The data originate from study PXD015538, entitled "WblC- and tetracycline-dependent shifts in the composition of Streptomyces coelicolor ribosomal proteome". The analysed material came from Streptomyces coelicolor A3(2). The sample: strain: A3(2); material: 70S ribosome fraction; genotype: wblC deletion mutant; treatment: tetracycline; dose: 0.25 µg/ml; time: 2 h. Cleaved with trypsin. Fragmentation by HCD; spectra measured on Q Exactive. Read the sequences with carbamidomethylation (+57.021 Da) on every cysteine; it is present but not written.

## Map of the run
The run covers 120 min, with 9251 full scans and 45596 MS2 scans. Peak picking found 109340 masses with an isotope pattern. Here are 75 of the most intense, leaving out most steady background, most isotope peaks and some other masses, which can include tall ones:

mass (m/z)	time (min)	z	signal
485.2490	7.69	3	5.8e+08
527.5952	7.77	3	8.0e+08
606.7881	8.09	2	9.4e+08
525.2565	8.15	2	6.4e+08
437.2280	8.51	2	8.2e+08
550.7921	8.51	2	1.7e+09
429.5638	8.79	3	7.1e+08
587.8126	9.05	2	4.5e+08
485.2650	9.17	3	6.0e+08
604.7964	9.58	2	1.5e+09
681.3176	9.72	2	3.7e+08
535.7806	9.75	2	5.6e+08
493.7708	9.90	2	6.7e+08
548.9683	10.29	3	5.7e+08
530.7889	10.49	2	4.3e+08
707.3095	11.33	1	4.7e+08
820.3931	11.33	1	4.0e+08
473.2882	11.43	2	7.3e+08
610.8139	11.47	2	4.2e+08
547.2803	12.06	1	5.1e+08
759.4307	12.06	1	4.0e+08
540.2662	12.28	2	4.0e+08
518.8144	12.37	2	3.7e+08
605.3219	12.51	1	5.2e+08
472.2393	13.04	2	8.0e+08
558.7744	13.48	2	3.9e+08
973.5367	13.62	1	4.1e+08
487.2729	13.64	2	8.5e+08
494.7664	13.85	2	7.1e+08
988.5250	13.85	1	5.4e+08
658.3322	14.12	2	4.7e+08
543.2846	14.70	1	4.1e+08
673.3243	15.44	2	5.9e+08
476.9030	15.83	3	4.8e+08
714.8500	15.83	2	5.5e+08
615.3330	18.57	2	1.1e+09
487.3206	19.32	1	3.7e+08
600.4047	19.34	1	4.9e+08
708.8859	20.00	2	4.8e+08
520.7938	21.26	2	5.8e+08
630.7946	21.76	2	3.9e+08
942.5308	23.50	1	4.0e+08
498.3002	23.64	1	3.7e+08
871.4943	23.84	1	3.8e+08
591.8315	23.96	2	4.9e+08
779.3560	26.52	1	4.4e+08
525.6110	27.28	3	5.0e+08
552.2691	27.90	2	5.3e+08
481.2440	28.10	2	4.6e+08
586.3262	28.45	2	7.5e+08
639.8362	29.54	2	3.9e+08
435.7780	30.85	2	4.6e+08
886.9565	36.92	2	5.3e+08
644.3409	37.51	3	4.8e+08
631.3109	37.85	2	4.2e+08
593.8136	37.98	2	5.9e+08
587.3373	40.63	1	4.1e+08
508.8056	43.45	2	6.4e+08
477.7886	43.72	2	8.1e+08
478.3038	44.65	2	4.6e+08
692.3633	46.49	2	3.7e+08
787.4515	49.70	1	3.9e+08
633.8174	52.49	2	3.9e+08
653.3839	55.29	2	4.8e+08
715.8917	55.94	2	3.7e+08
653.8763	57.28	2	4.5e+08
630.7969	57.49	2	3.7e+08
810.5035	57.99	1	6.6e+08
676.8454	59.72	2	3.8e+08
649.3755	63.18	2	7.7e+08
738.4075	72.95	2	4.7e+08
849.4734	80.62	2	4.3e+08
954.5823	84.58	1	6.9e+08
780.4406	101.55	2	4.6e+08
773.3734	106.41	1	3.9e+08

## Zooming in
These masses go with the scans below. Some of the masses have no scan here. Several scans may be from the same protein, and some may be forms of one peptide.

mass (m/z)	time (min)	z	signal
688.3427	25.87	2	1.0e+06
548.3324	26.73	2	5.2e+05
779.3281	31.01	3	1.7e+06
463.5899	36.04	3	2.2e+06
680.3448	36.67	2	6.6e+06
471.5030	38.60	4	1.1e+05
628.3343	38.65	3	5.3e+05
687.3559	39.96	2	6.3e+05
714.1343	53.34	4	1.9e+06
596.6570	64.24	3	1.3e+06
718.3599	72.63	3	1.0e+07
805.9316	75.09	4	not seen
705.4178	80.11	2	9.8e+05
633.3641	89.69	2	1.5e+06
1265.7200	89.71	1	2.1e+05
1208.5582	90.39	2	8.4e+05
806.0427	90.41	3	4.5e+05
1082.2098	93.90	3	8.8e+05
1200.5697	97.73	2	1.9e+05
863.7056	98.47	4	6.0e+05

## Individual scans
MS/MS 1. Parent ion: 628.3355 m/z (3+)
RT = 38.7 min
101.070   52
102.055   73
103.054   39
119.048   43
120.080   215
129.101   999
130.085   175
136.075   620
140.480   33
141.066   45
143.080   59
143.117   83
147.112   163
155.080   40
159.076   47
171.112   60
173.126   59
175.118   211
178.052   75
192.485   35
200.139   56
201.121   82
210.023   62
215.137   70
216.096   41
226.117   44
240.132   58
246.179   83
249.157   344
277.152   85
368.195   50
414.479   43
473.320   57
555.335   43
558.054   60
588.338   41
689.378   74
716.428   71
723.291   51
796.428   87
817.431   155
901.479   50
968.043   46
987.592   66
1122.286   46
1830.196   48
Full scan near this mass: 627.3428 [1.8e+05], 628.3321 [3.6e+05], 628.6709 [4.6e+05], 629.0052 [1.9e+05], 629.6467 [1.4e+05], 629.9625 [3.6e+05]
Call: YLAFNTDAATVKDKAVR - 90%
From: Lipoprotein oligopeptide binding protein (SCO1655, Q9RJ53)
Assignments:
101.070   52 <?>
102.055   73 <?>
103.054   39 <?>
119.048   43 <?>
120.080   215 <imm(F)>
129.101   999 <?>
130.085   175 <?>
136.075   620 <imm(Y)>
140.480   33 <?>
141.066   45 <?>
143.080   59 <?>
143.117   83 <?>
147.112   163 <?>
155.080   40 <?>
159.076   47 <?>
171.112   60 <?>
173.126   59 <?>
175.118   211 <y1>
178.052   75 <?>
192.485   35 <?>
200.139   56 <?>
201.121   82 <?>
210.023   62 <?>
215.137   70 <?>
216.096   41 <?>
226.117   44 <?>
240.132   58 <?>
246.179   83 <?>
249.157   344 <a2>
277.152   85 <b2>
368.195   50 <?>
414.479   43 <?>
473.320   57 <y4>
555.335   43 <?>
558.054   60 <?>
588.338   41 <y5>
689.378   74 <?>
716.428   71 <y6>
723.291   51 <?>
796.428   87 <?>
817.431   155 <?>
901.479   50 <?>
968.043   46 <?>
987.592   66 <y9>
1122.286   46 <?>
1830.196   48 <?>

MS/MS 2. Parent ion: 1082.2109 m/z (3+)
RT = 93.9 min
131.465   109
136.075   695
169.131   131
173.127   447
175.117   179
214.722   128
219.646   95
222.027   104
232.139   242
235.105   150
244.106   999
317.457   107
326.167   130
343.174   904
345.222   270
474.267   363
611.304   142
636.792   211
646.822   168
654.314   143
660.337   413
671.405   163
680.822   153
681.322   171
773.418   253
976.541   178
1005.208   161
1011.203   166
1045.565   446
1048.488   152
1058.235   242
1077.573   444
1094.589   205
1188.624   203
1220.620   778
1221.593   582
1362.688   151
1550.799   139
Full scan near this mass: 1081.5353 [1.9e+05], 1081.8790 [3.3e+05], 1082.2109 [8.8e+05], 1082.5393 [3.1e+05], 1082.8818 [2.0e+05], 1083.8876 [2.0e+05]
Call: QYVATRDDVTGTAYLLNSSSSLQLWELGR isolated at M+1 - 90%
From: Lipoprotein oligopeptide binding protein (SCO1655, Q9RJ53)
Assignments:
131.465   109 <?>
136.075   695 <imm(Y)>
169.131   131 <?>
173.127   447 <?>
175.117   179 <y1>
214.722   128 <?>
219.646   95 <?>
222.027   104 <?>
232.139   242 <y2>
235.105   150 <?>
244.106   999 <?>
317.457   107 <?>
326.167   130 <?>
343.174   904 <?>
345.222   270 <y3>
474.267   363 <y4>
611.304   142 <?>
636.792   211 <?>
646.822   168 <?>
654.314   143 <b12(2+)>
660.337   413 <y5>
671.405   163 <?>
680.822   153 <b13-H2O(2+)>
681.322   171 <b13-NH3(2+)>
773.418   253 <y6>
976.541   178 <?>
1005.208   161 <?>
1011.203   166 <?>
1045.565   446 <?>
1048.488   152 <b9>
1058.235   242 <?>
1077.573   444 <?>
1094.589   205 <?>
1188.624   203 <y10>
1220.620   778 <?>
1221.593   582 <?>
1362.688   151 <y12>
1550.799   139 <?>

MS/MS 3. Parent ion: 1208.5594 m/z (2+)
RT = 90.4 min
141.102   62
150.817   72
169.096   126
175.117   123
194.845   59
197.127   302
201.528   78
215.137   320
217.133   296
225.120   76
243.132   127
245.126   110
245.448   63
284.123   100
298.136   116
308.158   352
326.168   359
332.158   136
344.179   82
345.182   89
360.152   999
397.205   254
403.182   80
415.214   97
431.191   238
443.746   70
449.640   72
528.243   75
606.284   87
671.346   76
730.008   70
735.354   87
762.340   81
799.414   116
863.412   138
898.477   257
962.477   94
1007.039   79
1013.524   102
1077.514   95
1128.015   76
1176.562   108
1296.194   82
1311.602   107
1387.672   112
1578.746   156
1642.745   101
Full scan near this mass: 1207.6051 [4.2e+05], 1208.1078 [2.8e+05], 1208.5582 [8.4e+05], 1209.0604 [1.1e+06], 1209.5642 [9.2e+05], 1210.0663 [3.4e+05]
Call: EITAPFDPAYAYDVGAWNIM[Oxidation]R - 98%
From: Lipoprotein oligopeptide binding protein (SCO1655, Q9RJ53)
Assignments:
141.102   62 <?>
150.817   72 <?>
169.096   126 <?>
175.117   123 <y1>
194.845   59 <?>
197.127   302 <?>
201.528   78 <?>
215.137   320 <a2>
217.133   296 <?>
225.120   76 <b2-H2O>
243.132   127 <b2>
245.126   110 <?>
245.448   63 <?>
284.123   100 <DPA internal>
298.136   116 <?>
308.158   352 <?>
326.168   359 <b3-H2O>
332.158   136 <PAY internal>
344.179   82 <b3>
345.182   89 <?>
360.152   999 <PFD internal>
397.205   254 <b4-H2O>
403.182   80 <?>
415.214   97 <b4>
431.191   238 <APFD internal>
443.746   70 <?>
449.640   72 <?>
528.243   75 <PFDPA internal>
606.284   87 <?>
671.346   76 <?>
730.008   70 <?>
735.354   87 <y5>
762.340   81 <?>
799.414   116 <y7-CH4SO>
863.412   138 <y7>
898.477   257 <y8-CH4SO>
962.477   94 <y8>
1007.039   79 <?>
1013.524   102 <?>
1077.514   95 <y9>
1128.015   76 <?>
1176.562   108 <y10-CH4SO>
1296.194   82 <?>
1311.602   107 <y11>
1387.672   112 <?>
1578.746   156 <y14-CH4SO>
1642.745   101 <y14>

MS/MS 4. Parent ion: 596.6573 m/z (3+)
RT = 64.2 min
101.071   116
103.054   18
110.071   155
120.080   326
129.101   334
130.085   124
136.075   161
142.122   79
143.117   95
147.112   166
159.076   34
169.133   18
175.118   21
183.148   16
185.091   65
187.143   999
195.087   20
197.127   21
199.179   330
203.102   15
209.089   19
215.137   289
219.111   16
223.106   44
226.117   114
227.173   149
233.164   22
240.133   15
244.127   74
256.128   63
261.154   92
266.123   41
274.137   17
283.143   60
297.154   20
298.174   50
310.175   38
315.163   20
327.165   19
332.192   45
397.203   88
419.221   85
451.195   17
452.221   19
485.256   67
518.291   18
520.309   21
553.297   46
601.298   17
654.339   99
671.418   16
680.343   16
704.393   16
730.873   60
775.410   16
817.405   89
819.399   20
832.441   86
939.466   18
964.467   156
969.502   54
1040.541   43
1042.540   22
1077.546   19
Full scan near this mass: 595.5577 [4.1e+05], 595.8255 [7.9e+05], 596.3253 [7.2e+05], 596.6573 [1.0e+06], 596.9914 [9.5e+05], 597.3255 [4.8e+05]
Call: TLITTAFAHGASVVSANK - 99%
From: Homoserine dehydrogenase (thrA, Q9ADB4)
Assignments:
101.071   116 <?>
103.054   18 <?>
110.071   155 <imm(H)>
120.080   326 <imm(F)>
129.101   334 <y1-H2O>
130.085   124 <y1-NH3>
136.075   161 <?>
142.122   79 <?>
143.117   95 <?>
147.112   166 <y1>
159.076   34 <AS internal>
169.133   18 <?>
175.118   21 <?>
183.148   16 <?>
185.091   65 <TT-H2O internal>
187.143   999 <a2>
195.087   20 <HG internal>
197.127   21 <b2-H2O>
199.179   330 <?>
203.102   15 <TT internal>
209.089   19 <?>
215.137   289 <b2>
219.111   16 <AF internal>
223.106   44 <?>
226.117   114 <?>
227.173   149 <?>
233.164   22 <?>
240.133   15 <?>
244.127   74 <y2-NH3>
256.128   63 <TTA-H2O internal>
261.154   92 <y2>
266.123   41 <AHG internal>
274.137   17 <TTA internal>
283.143   60 <?>
297.154   20 <?>
298.174   50 <?>
310.175   38 <?>
315.163   20 <y3-NH3>
327.165   19 <?>
332.192   45 <y3>
397.203   88 <?>
419.221   85 <y4>
451.195   17 <?>
452.221   19 <?>
485.256   67 <y10(2+)>
518.291   18 <y5>
520.309   21 <?>
553.297   46 <?>
601.298   17 <?>
654.339   99 <?>
671.418   16 <?>
680.343   16 <y14(2+)>
704.393   16 <y7>
730.873   60 <y15(2+)>
775.410   16 <?>
817.405   89 <?>
819.399   20 <?>
832.441   86 <y9>
939.466   18 <?>
964.467   156 <?>
969.502   54 <y10>
1040.541   43 <y11>
1042.540   22 <?>
1077.546   19 <?>
Apparently also in the isolation window: ILFYTGVSYK [z=2] - 227.173 -> b2 | 310.175 -> y2 | 397.203 -> y3 | 553.297 -> y5 | 654.339 -> y6 | 817.405 -> y7 | 964.467 -> y8

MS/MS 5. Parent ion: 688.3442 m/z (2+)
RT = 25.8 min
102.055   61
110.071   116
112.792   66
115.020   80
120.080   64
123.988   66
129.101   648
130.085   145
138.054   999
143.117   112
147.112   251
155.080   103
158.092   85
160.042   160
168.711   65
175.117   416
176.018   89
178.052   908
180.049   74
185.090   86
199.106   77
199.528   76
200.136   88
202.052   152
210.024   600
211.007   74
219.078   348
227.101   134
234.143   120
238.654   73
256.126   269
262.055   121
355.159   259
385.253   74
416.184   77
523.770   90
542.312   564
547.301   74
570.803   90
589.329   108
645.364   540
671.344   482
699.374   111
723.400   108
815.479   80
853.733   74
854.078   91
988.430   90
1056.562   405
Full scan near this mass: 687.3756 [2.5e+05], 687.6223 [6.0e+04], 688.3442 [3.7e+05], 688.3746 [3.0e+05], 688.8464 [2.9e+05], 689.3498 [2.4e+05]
Call: AM[Oxidation]TPEQIQNLSK - 90%
From: Lipoprotein oligopeptide binding protein (SCO1655, Q9RJ53)
Assignments:
102.055   61 <imm(E)>
110.071   116 <?>
112.792   66 <?>
115.020   80 <?>
120.080   64 <?>
123.988   66 <?>
129.101   648 <y1-H2O>
130.085   145 <y1-NH3>
138.054   999 <?>
143.117   112 <?>
147.112   251 <y1>
155.080   103 <b2-CH4SO>
158.092   85 <?>
160.042   160 <?>
168.711   65 <?>
175.117   416 <?>
176.018   89 <?>
178.052   908 <?>
180.049   74 <?>
185.090   86 <?>
199.106   77 <?>
199.528   76 <?>
200.136   88 <?>
202.052   152 <?>
210.024   600 <?>
211.007   74 <?>
219.078   348 <b2>
227.101   134 <?>
234.143   120 <y2>
238.654   73 <?>
256.126   269 <b3-CH4SO>
262.055   121 <?>
355.159   259 <?>
385.253   74 <?>
416.184   77 <?>
523.770   90 <?>
542.312   564 <?>
547.301   74 <?>
570.803   90 <?>
589.329   108 <y5>
645.364   540 <?>
671.344   482 <?>
699.374   111 <?>
723.400   108 <?>
815.479   80 <?>
853.733   74 <?>
854.078   91 <?>
988.430   90 <?>
1056.562   405 <y9>

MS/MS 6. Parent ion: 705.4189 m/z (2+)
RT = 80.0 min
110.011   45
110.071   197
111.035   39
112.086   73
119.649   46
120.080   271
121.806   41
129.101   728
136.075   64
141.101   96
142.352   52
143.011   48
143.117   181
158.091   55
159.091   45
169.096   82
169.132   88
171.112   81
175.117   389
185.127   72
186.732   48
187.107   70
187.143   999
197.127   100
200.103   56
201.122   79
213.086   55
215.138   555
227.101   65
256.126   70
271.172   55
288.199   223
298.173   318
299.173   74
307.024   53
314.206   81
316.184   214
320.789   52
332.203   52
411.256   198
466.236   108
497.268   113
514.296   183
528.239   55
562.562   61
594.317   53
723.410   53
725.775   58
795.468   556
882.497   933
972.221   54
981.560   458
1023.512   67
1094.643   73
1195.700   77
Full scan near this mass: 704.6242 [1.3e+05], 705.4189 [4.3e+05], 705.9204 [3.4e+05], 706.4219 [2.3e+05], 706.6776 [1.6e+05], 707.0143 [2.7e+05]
Call: TLTLVSPALPEIR - 99%
From: Hydrolase (SCO5172, Q9FBI7)
Assignments:
110.011   45 <?>
110.071   197 <?>
111.035   39 <?>
112.086   73 <imm(R-NH3)>
119.649   46 <?>
120.080   271 <?>
121.806   41 <?>
129.101   728 <?>
136.075   64 <?>
141.101   96 <PA-CO internal>
142.352   52 <?>
143.011   48 <?>
143.117   181 <?>
158.091   55 <y1-NH3>
159.091   45 <?>
169.096   82 <PA internal>
169.132   88 <?>
171.112   81 <?>
175.117   389 <y1>
185.127   72 <AL internal>
186.732   48 <?>
187.107   70 <VS internal>
187.143   999 <a2>
197.127   100 <b2-H2O>
200.103   56 <?>
201.122   79 <?>
213.086   55 <?>
215.138   555 <b2>
227.101   65 <PE internal>
256.126   70 <SPA internal>
271.172   55 <y2-NH3>
288.199   223 <y2>
298.173   318 <b3-H2O>
299.173   74 <?>
307.024   53 <?>
314.206   81 <TLV internal>
316.184   214 <b3>
320.789   52 <?>
332.203   52 <?>
411.256   198 <b4-H2O>
466.236   108 <?>
497.268   113 <y4-NH3>
514.296   183 <y4>
528.239   55 <?>
562.562   61 <?>
594.317   53 <?>
723.410   53 <?>
725.775   58 <?>
795.468   556 <y7>
882.497   933 <y8>
972.221   54 <?>
981.560   458 <y9>
1023.512   67 <?>
1094.643   73 <y10>
1195.700   77 <y11>

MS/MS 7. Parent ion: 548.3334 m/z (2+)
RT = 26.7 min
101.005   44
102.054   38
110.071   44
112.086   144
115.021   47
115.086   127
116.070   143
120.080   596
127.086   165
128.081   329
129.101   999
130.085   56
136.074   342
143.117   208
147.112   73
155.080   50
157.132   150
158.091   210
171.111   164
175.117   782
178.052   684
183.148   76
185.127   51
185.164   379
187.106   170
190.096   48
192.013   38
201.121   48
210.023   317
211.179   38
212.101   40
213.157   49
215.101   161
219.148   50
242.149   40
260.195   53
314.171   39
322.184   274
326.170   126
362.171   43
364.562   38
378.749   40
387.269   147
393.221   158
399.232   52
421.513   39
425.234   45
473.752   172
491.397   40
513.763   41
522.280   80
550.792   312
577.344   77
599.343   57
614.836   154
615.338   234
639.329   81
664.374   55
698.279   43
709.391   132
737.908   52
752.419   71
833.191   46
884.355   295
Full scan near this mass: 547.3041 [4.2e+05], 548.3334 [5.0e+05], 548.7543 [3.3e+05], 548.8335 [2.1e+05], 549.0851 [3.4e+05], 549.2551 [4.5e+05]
Call: VAAVRPDLVR - 50%; else another sequence or form - 50%
From: Hydrolase (SCO5172, Q9FBI7), if the peptide is right
Assignments:
101.005   44 <?>
102.054   38 <?>
110.071   44 <?>
112.086   144 <imm(R-NH3)>
115.021   47 <?>
115.086   127 <?>
116.070   143 <?>
120.080   596 <?>
127.086   165 <?>
128.081   329 <?>
129.101   999 <?>
130.085   56 <?>
136.074   342 <?>
143.117   208 <a2>
147.112   73 <?>
155.080   50 <?>
157.132   150 <?>
158.091   210 <y1-NH3>
171.111   164 <b2>
175.117   782 <y1>
178.052   684 <?>
183.148   76 <?>
185.127   51 <?>
185.164   379 <?>
187.106   170 <?>
190.096   48 <?>
192.013   38 <?>
201.121   48 <?>
210.023   317 <?>
211.179   38 <?>
212.101   40 <?>
213.157   49 <?>
215.101   161 <?>
219.148   50 <?>
242.149   40 <b3>
260.195   53 <?>
314.171   39 <?>
322.184   274 <?>
326.170   126 <?>
362.171   43 <?>
364.562   38 <?>
378.749   40 <?>
387.269   147 <y3>
393.221   158 <?>
399.232   52 <?>
421.513   39 <?>
425.234   45 <?>
473.752   172 <?>
491.397   40 <?>
513.763   41 <?>
522.280   80 <?>
550.792   312 <?>
577.344   77 <b6-NH3>
599.343   57 <y5>
614.836   154 <?>
615.338   234 <?>
639.329   81 <?>
664.374   55 <?>
698.279   43 <?>
709.391   132 <b7>
737.908   52 <?>
752.419   71 <?>
833.191   46 <?>
884.355   295 <?>

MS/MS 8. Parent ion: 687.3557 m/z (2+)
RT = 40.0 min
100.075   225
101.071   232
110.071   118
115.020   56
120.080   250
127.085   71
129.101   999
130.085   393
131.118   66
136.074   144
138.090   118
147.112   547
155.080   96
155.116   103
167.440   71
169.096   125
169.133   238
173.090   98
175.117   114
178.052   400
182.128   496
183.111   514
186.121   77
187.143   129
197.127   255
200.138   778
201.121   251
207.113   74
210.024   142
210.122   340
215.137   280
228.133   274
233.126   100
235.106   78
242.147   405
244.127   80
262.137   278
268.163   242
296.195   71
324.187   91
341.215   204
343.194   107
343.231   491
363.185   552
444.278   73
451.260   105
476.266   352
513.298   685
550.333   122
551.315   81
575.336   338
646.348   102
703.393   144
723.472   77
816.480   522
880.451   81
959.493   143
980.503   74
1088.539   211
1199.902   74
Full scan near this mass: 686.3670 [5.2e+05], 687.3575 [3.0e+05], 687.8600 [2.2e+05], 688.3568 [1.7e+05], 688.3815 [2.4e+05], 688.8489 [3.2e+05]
Call: ATLEDADITTPVK - 99%
From: Lipoprotein oligopeptide binding protein (SCO1655, Q9RJ53)
Assignments:
100.075   225 <?>
101.071   232 <?>
110.071   118 <?>
115.020   56 <?>
120.080   250 <?>
127.085   71 <?>
129.101   999 <y1-H2O>
130.085   393 <y1-NH3>
131.118   66 <?>
136.074   144 <?>
138.090   118 <?>
147.112   547 <y1>
155.080   96 <b2-H2O>
155.116   103 <?>
167.440   71 <?>
169.096   125 <?>
169.133   238 <?>
173.090   98 <b2>
175.117   114 <?>
178.052   400 <?>
182.128   496 <?>
183.111   514 <?>
186.121   77 <?>
187.143   129 <?>
197.127   255 <?>
200.138   778 <?>
201.121   251 <?>
207.113   74 <?>
210.024   142 <?>
210.122   340 <?>
215.137   280 <?>
228.133   274 <?>
233.126   100 <?>
235.106   78 <?>
242.147   405 <?>
244.127   80 <?>
262.137   278 <?>
268.163   242 <b3-H2O>
296.195   71 <?>
324.187   91 <?>
341.215   204 <?>
343.194   107 <?>
343.231   491 <y3>
363.185   552 <?>
444.278   73 <y4>
451.260   105 <?>
476.266   352 <?>
513.298   685 <?>
550.333   122 <?>
551.315   81 <?>
575.336   338 <?>
646.348   102 <?>
703.393   144 <?>
723.472   77 <?>
816.480   522 <?>
880.451   81 <?>
959.493   143 <y9>
980.503   74 <?>
1088.539   211 <y10>
1199.902   74 <?>

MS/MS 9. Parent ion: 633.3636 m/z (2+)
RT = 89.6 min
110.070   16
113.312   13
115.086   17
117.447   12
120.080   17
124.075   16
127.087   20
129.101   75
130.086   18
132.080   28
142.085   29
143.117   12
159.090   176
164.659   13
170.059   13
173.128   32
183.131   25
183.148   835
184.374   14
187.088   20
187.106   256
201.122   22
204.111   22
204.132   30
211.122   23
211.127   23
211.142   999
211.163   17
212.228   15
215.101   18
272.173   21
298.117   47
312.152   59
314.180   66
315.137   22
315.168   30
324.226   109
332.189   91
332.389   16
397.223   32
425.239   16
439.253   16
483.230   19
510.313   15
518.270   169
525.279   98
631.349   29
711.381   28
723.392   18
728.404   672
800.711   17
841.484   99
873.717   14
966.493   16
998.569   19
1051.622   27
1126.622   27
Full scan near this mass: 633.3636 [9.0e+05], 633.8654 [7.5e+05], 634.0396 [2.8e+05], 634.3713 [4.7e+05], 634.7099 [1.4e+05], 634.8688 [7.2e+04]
Call: DVPLIPLWQGK - 99%
From: Lipoprotein oligopeptide binding protein (SCO1655, Q9RJ53)
Assignments:
110.070   16 <?>
113.312   13 <?>
115.086   17 <?>
117.447   12 <?>
120.080   17 <?>
124.075   16 <?>
127.087   20 <?>
129.101   75 <y1-H2O>
130.086   18 <y1-NH3>
132.080   28 <?>
142.085   29 <?>
143.117   12 <?>
159.090   176 <imm(W)>
164.659   13 <?>
170.059   13 <?>
173.128   32 <?>
183.131   25 <?>
183.148   835 <?>
184.374   14 <?>
187.088   20 <?>
187.106   256 <a2>
201.122   22 <?>
204.111   22 <?>
204.132   30 <y2>
211.122   23 <?>
211.127   23 <?>
211.142   999 <?>
211.163   17 <?>
212.228   15 <?>
215.101   18 <b2>
272.173   21 <?>
298.117   47 <?>
312.152   59 <b3>
314.180   66 <y3-H2O>
315.137   22 <?>
315.168   30 <y3-NH3>
324.226   109 <PLI internal>
332.189   91 <y3>
332.389   16 <?>
397.223   32 <PLW internal>
425.239   16 <b4>
439.253   16 <?>
483.230   19 <?>
510.313   15 <?>
518.270   169 <y4>
525.279   98 <PLWQ internal>
631.349   29 <y5>
711.381   28 <y6-NH3>
723.392   18 <?>
728.404   672 <y6>
800.711   17 <?>
841.484   99 <y7>
873.717   14 <?>
966.493   16 <?>
998.569   19 <?>
1051.622   27 <y9>
1126.622   27 <?>

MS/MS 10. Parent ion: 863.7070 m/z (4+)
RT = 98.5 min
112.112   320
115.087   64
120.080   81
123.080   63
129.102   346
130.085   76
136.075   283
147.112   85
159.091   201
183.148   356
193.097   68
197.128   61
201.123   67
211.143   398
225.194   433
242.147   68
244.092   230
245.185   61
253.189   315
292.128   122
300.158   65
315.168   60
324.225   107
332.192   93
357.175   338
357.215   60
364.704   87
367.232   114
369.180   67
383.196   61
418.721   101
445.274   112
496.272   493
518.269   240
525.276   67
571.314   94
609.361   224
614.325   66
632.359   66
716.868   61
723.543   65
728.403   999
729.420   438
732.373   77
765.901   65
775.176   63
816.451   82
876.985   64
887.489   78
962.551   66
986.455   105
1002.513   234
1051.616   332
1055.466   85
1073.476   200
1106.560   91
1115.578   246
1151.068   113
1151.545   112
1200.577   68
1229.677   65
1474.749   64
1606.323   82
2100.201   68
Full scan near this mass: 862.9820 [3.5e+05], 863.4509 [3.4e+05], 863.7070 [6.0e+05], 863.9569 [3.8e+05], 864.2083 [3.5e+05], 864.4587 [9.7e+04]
Call: GEADRLSAADSLTEIQDITAKDVPLIPLWQGK isolated at M+1 - 90%
From: Lipoprotein oligopeptide binding protein (SCO1655, Q9RJ53)
Assignments:
112.112   320 <?>
115.087   64 <?>
120.080   81 <?>
123.080   63 <?>
129.102   346 <y1-H2O>
130.085   76 <y1-NH3>
136.075   283 <?>
147.112   85 <y1>
159.091   201 <imm(W)>
183.148   356 <?>
193.097   68 <?>
197.128   61 <?>
201.123   67 <?>
211.143   398 <?>
225.194   433 <?>
242.147   68 <?>
244.092   230 <?>
245.185   61 <?>
253.189   315 <?>
292.128   122 <?>
300.158   65 <?>
315.168   60 <y3-NH3>
324.225   107 <PLI internal>
332.192   93 <y3>
357.175   338 <IQD internal>
357.215   60 <?>
364.704   87 <y6(2+)>
367.232   114 <?>
369.180   67 <?>
383.196   61 <?>
418.721   101 <?>
445.274   112 <?>
496.272   493 <?>
518.269   240 <y4>
525.276   67 <PLWQ internal>
571.314   94 <?>
609.361   224 <?>
614.325   66 <y5-NH3>
632.359   66 <?>
716.868   61 <?>
723.543   65 <?>
728.403   999 <y6>
729.420   438 <?>
732.373   77 <?>
765.901   65 <?>
775.176   63 <?>
816.451   82 <?>
876.985   64 <?>
887.489   78 <?>
962.551   66 <?>
986.455   105 <b10>
1002.513   234 <?>
1051.616   332 <y9>
1055.466   85 <b11-H2O>
1073.476   200 <b11>
1106.560   91 <?>
1115.578   246 <?>
1151.068   113 <b22(2+)>
1151.545   112 <?>
1200.577   68 <b23(2+)>
1229.677   65 <?>
1474.749   64 <?>
1606.323   82 <?>
2100.201   68 <?>

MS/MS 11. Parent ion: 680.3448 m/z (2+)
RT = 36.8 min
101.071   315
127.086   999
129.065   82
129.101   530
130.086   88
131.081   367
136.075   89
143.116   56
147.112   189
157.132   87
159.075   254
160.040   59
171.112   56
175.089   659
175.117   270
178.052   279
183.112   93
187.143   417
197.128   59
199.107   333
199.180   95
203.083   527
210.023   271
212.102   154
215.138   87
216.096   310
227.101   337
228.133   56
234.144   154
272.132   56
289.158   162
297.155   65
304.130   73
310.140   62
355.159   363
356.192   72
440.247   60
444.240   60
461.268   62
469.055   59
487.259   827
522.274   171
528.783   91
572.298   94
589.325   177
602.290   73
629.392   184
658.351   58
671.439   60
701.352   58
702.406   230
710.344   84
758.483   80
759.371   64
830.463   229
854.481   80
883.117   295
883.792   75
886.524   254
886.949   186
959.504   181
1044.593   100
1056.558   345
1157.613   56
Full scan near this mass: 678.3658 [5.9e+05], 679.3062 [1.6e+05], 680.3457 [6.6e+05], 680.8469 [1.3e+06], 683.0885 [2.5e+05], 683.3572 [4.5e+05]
Relative to scan 5, this peptide measures about 16.00 Da lighter. Recurring here: that scan's y1, y2, y5 and y9. Shifted by that mass: that scan's b2 to 203.083.
Call: AMTPEQIQNLSK - 99%
From: Lipoprotein oligopeptide binding protein (SCO1655, Q9RJ53)
Assignments:
101.071   315 <imm(Q)>
127.086   999 <?>
129.065   82 <?>
129.101   530 <y1-H2O>
130.086   88 <y1-NH3>
131.081   367 <?>
136.075   89 <?>
143.116   56 <?>
147.112   189 <y1>
157.132   87 <?>
159.075   254 <?>
160.040   59 <?>
171.112   56 <?>
175.089   659 <a2>
175.117   270 <?>
178.052   279 <?>
183.112   93 <?>
187.143   417 <?>
197.128   59 <?>
199.107   333 <?>
199.180   95 <?>
203.083   527 <b2>
210.023   271 <?>
212.102   154 <?>
215.138   87 <?>
216.096   310 <?>
227.101   337 <?>
228.133   56 <?>
234.144   154 <y2>
272.132   56 <?>
289.158   162 <?>
297.155   65 <?>
304.130   73 <b3>
310.140   62 <?>
355.159   363 <PEQ internal>
356.192   72 <IQN internal>
440.247   60 <?>
444.240   60 <y4-NH3>
461.268   62 <y4>
469.055   59 <?>
487.259   827 <?>
522.274   171 <?>
528.783   91 <y9(2+)>
572.298   94 <y5-NH3>
589.325   177 <y5>
602.290   73 <?>
629.392   184 <?>
658.351   58 <?>
671.439   60 <?>
701.352   58 <?>
702.406   230 <y6>
710.344   84 <PEQIQN internal>
758.483   80 <?>
759.371   64 <?>
830.463   229 <y7>
854.481   80 <?>
883.117   295 <?>
883.792   75 <?>
886.524   254 <?>
886.949   186 <?>
959.504   181 <y8>
1044.593   100 <?>
1056.558   345 <y9>
1157.613   56 <y10>

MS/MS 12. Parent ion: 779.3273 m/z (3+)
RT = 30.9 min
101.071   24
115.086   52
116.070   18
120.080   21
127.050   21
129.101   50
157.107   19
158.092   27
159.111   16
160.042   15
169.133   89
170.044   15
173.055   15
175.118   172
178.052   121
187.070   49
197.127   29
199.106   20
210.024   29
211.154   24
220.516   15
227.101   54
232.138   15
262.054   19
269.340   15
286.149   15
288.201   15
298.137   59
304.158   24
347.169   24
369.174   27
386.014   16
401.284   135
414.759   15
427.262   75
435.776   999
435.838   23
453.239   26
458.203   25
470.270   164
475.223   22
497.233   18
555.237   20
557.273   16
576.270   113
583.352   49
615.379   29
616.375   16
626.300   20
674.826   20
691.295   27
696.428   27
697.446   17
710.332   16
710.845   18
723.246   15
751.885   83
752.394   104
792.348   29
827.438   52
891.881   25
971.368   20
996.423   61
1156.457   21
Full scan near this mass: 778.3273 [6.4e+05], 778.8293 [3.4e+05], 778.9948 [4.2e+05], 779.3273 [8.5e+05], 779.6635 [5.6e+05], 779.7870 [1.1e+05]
Call: GDGEPVPEAAQQCGFTDTGNER isolated at M+1 - 50%; else GDGEPVPEAAQ[Deamidated]QCGFTDTGNER - 20%; else GDGEPVPEAAQQ[Deamidated]CGFTDTGNER - 20%
From: Lipoprotein oligopeptide binding protein (SCO1655, Q9RJ53)
Assignments for the first candidate:
101.071   24 <imm(Q)>
115.086   52 <?>
116.070   18 <?>
120.080   21 <imm(F)>
127.050   21 <?>
129.101   50 <?>
157.107   19 <y1-H2O>
158.092   27 <y1-NH3>
159.111   16 <?>
160.042   15 <?>
169.133   89 <?>
170.044   15 <?>
173.055   15 <b2>
175.118   172 <y1>
178.052   121 <?>
187.070   49 <?>
197.127   29 <?>
199.106   20 <?>
210.024   29 <?>
211.154   24 <?>
220.516   15 <?>
227.101   54 <?>
232.138   15 <?>
262.054   19 <?>
269.340   15 <?>
286.149   15 <y2-H2O>
288.201   15 <?>
298.137   59 <?>
304.158   24 <y2>
347.169   24 <?>
369.174   27 <?>
386.014   16 <?>
401.284   135 <?>
414.759   15 <?>
427.262   75 <?>
435.776   999 <?>
435.838   23 <?>
453.239   26 <?>
458.203   25 <?>
470.270   164 <?>
475.223   22 <y4>
497.233   18 <?>
555.237   20 <b6>
557.273   16 <?>
576.270   113 <y5>
583.352   49 <?>
615.379   29 <?>
616.375   16 <?>
626.300   20 <?>
674.826   20 <?>
691.295   27 <y6>
696.428   27 <?>
697.446   17 <?>
710.332   16 <?>
710.845   18 <?>
723.246   15 <?>
751.885   83 <?>
752.394   104 <?>
792.348   29 <y7>
827.438   52 <?>
891.881   25 <?>
971.368   20 <?>
996.423   61 <y9>
1156.457   21 <y10>

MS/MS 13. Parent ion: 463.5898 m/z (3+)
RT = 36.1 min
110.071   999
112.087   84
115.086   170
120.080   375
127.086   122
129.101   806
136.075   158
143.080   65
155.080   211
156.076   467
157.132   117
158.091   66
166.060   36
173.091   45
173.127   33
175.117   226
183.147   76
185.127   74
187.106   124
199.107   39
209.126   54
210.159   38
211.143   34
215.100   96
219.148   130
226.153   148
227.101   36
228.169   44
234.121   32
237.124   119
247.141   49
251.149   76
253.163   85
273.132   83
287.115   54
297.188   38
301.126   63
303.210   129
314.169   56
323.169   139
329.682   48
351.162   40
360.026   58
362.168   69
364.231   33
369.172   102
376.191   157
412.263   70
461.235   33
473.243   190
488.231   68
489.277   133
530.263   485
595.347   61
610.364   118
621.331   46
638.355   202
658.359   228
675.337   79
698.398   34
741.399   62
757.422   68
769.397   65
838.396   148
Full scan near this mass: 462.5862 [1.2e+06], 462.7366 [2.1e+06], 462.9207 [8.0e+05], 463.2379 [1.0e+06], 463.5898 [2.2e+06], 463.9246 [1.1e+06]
Call: no reliable match

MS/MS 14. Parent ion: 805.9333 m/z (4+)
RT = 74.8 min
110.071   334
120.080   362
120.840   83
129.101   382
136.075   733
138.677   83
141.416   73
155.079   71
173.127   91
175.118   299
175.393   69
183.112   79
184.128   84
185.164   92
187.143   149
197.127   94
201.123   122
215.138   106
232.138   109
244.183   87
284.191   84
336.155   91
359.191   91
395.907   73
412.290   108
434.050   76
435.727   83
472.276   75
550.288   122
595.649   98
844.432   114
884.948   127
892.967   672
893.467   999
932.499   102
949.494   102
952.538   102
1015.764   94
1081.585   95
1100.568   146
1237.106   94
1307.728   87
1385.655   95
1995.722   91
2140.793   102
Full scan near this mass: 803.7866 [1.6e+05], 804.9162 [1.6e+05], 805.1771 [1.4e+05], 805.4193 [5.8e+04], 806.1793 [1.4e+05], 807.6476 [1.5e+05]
Call: no confident match

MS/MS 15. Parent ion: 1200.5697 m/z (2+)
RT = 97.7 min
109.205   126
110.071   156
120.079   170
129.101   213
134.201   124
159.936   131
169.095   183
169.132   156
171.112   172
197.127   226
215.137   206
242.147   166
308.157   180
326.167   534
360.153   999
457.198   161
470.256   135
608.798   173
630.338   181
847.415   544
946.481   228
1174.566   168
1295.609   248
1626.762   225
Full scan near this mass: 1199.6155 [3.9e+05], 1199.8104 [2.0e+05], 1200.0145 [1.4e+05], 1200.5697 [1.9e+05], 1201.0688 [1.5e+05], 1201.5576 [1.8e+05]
Relative to scan 3, the neutral mass is about 15.98 Da lighter. Shifted by that mass: that scan's y7 to 847.415, y8 to 946.481, y11 to 1295.609, y14 to 1626.762.
Call: EITAPFDPAYAYDVGAWNIMR - 60%; else another sequence or form - 40%
From: Lipoprotein oligopeptide binding protein (SCO1655, Q9RJ53), if the peptide is right
Assignments:
109.205   126 <?>
110.071   156 <?>
120.079   170 <imm(F)>
129.101   213 <?>
134.201   124 <?>
159.936   131 <?>
169.095   183 <?>
169.132   156 <?>
171.112   172 <?>
197.127   226 <?>
215.137   206 <a2>
242.147   166 <?>
308.157   180 <?>
326.167   534 <b3-H2O>
360.153   999 <PFD internal>
457.198   161 <?>
470.256   135 <?>
608.798   173 <?>
630.338   181 <?>
847.415   544 <y7>
946.481   228 <y8>
1174.566   168 <?>
1295.609   248 <y11>
1626.762   225 <y14>

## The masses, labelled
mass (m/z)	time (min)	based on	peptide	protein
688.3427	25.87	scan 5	AM[Oxidation]TPEQIQNLSK	Lipoprotein oligopeptide binding protein (Q9RJ53)
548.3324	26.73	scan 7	VAAVRPDLVR (uncertain)	Hydrolase (Q9FBI7), if the peptide is right
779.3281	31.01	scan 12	GDGEPVPEAAQQCGFTDTGNER isolated at M+1 (uncertain)	Lipoprotein oligopeptide binding protein (Q9RJ53)
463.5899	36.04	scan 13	unlabelled	-
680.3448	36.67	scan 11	AMTPEQIQNLSK	Lipoprotein oligopeptide binding protein (Q9RJ53)
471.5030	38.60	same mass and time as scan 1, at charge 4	YLAFNTDAATVKDKAVR	Lipoprotein oligopeptide binding protein (Q9RJ53)
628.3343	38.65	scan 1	YLAFNTDAATVKDKAVR	Lipoprotein oligopeptide binding protein (Q9RJ53)
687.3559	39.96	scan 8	ATLEDADITTPVK	Lipoprotein oligopeptide binding protein (Q9RJ53)
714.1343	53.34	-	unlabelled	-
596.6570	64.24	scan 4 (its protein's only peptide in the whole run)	TLITTAFAHGASVVSANK	thrA (rests on one peptide)
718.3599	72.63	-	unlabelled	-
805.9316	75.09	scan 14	unlabelled	-
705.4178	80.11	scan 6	TLTLVSPALPEIR	Hydrolase (Q9FBI7)
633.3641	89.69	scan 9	DVPLIPLWQGK	Lipoprotein oligopeptide binding protein (Q9RJ53)
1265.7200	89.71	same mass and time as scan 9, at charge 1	DVPLIPLWQGK	Lipoprotein oligopeptide binding protein (Q9RJ53)
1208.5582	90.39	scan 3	EITAPFDPAYAYDVGAWNIM[Oxidation]R	Lipoprotein oligopeptide binding protein (Q9RJ53)
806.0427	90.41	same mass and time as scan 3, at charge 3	EITAPFDPAYAYDVGAWNIM[Oxidation]R	Lipoprotein oligopeptide binding protein (Q9RJ53)
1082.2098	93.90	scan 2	QYVATRDDVTGTAYLLNSSSSLQLWELGR isolated at M+1	Lipoprotein oligopeptide binding protein (Q9RJ53)
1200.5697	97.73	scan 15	EITAPFDPAYAYDVGAWNIMR (uncertain)	Lipoprotein oligopeptide binding protein (Q9RJ53), if the peptide is right
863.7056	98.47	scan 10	GEADRLSAADSLTEIQDITAKDVPLIPLWQGK isolated at M+1	Lipoprotein oligopeptide binding protein (Q9RJ53)

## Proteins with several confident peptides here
- Scans 1, 2, 3, 5, 8, 9, 10, 11 and 12: 8 peptides of Lipoprotein oligopeptide binding protein (SCO1655, Q9RJ53). These scans cover residues 48-68, 80-101, 261-272, 290-306, 359-371 and 470-530 of its 534 residues. Scan 15 may belong here too.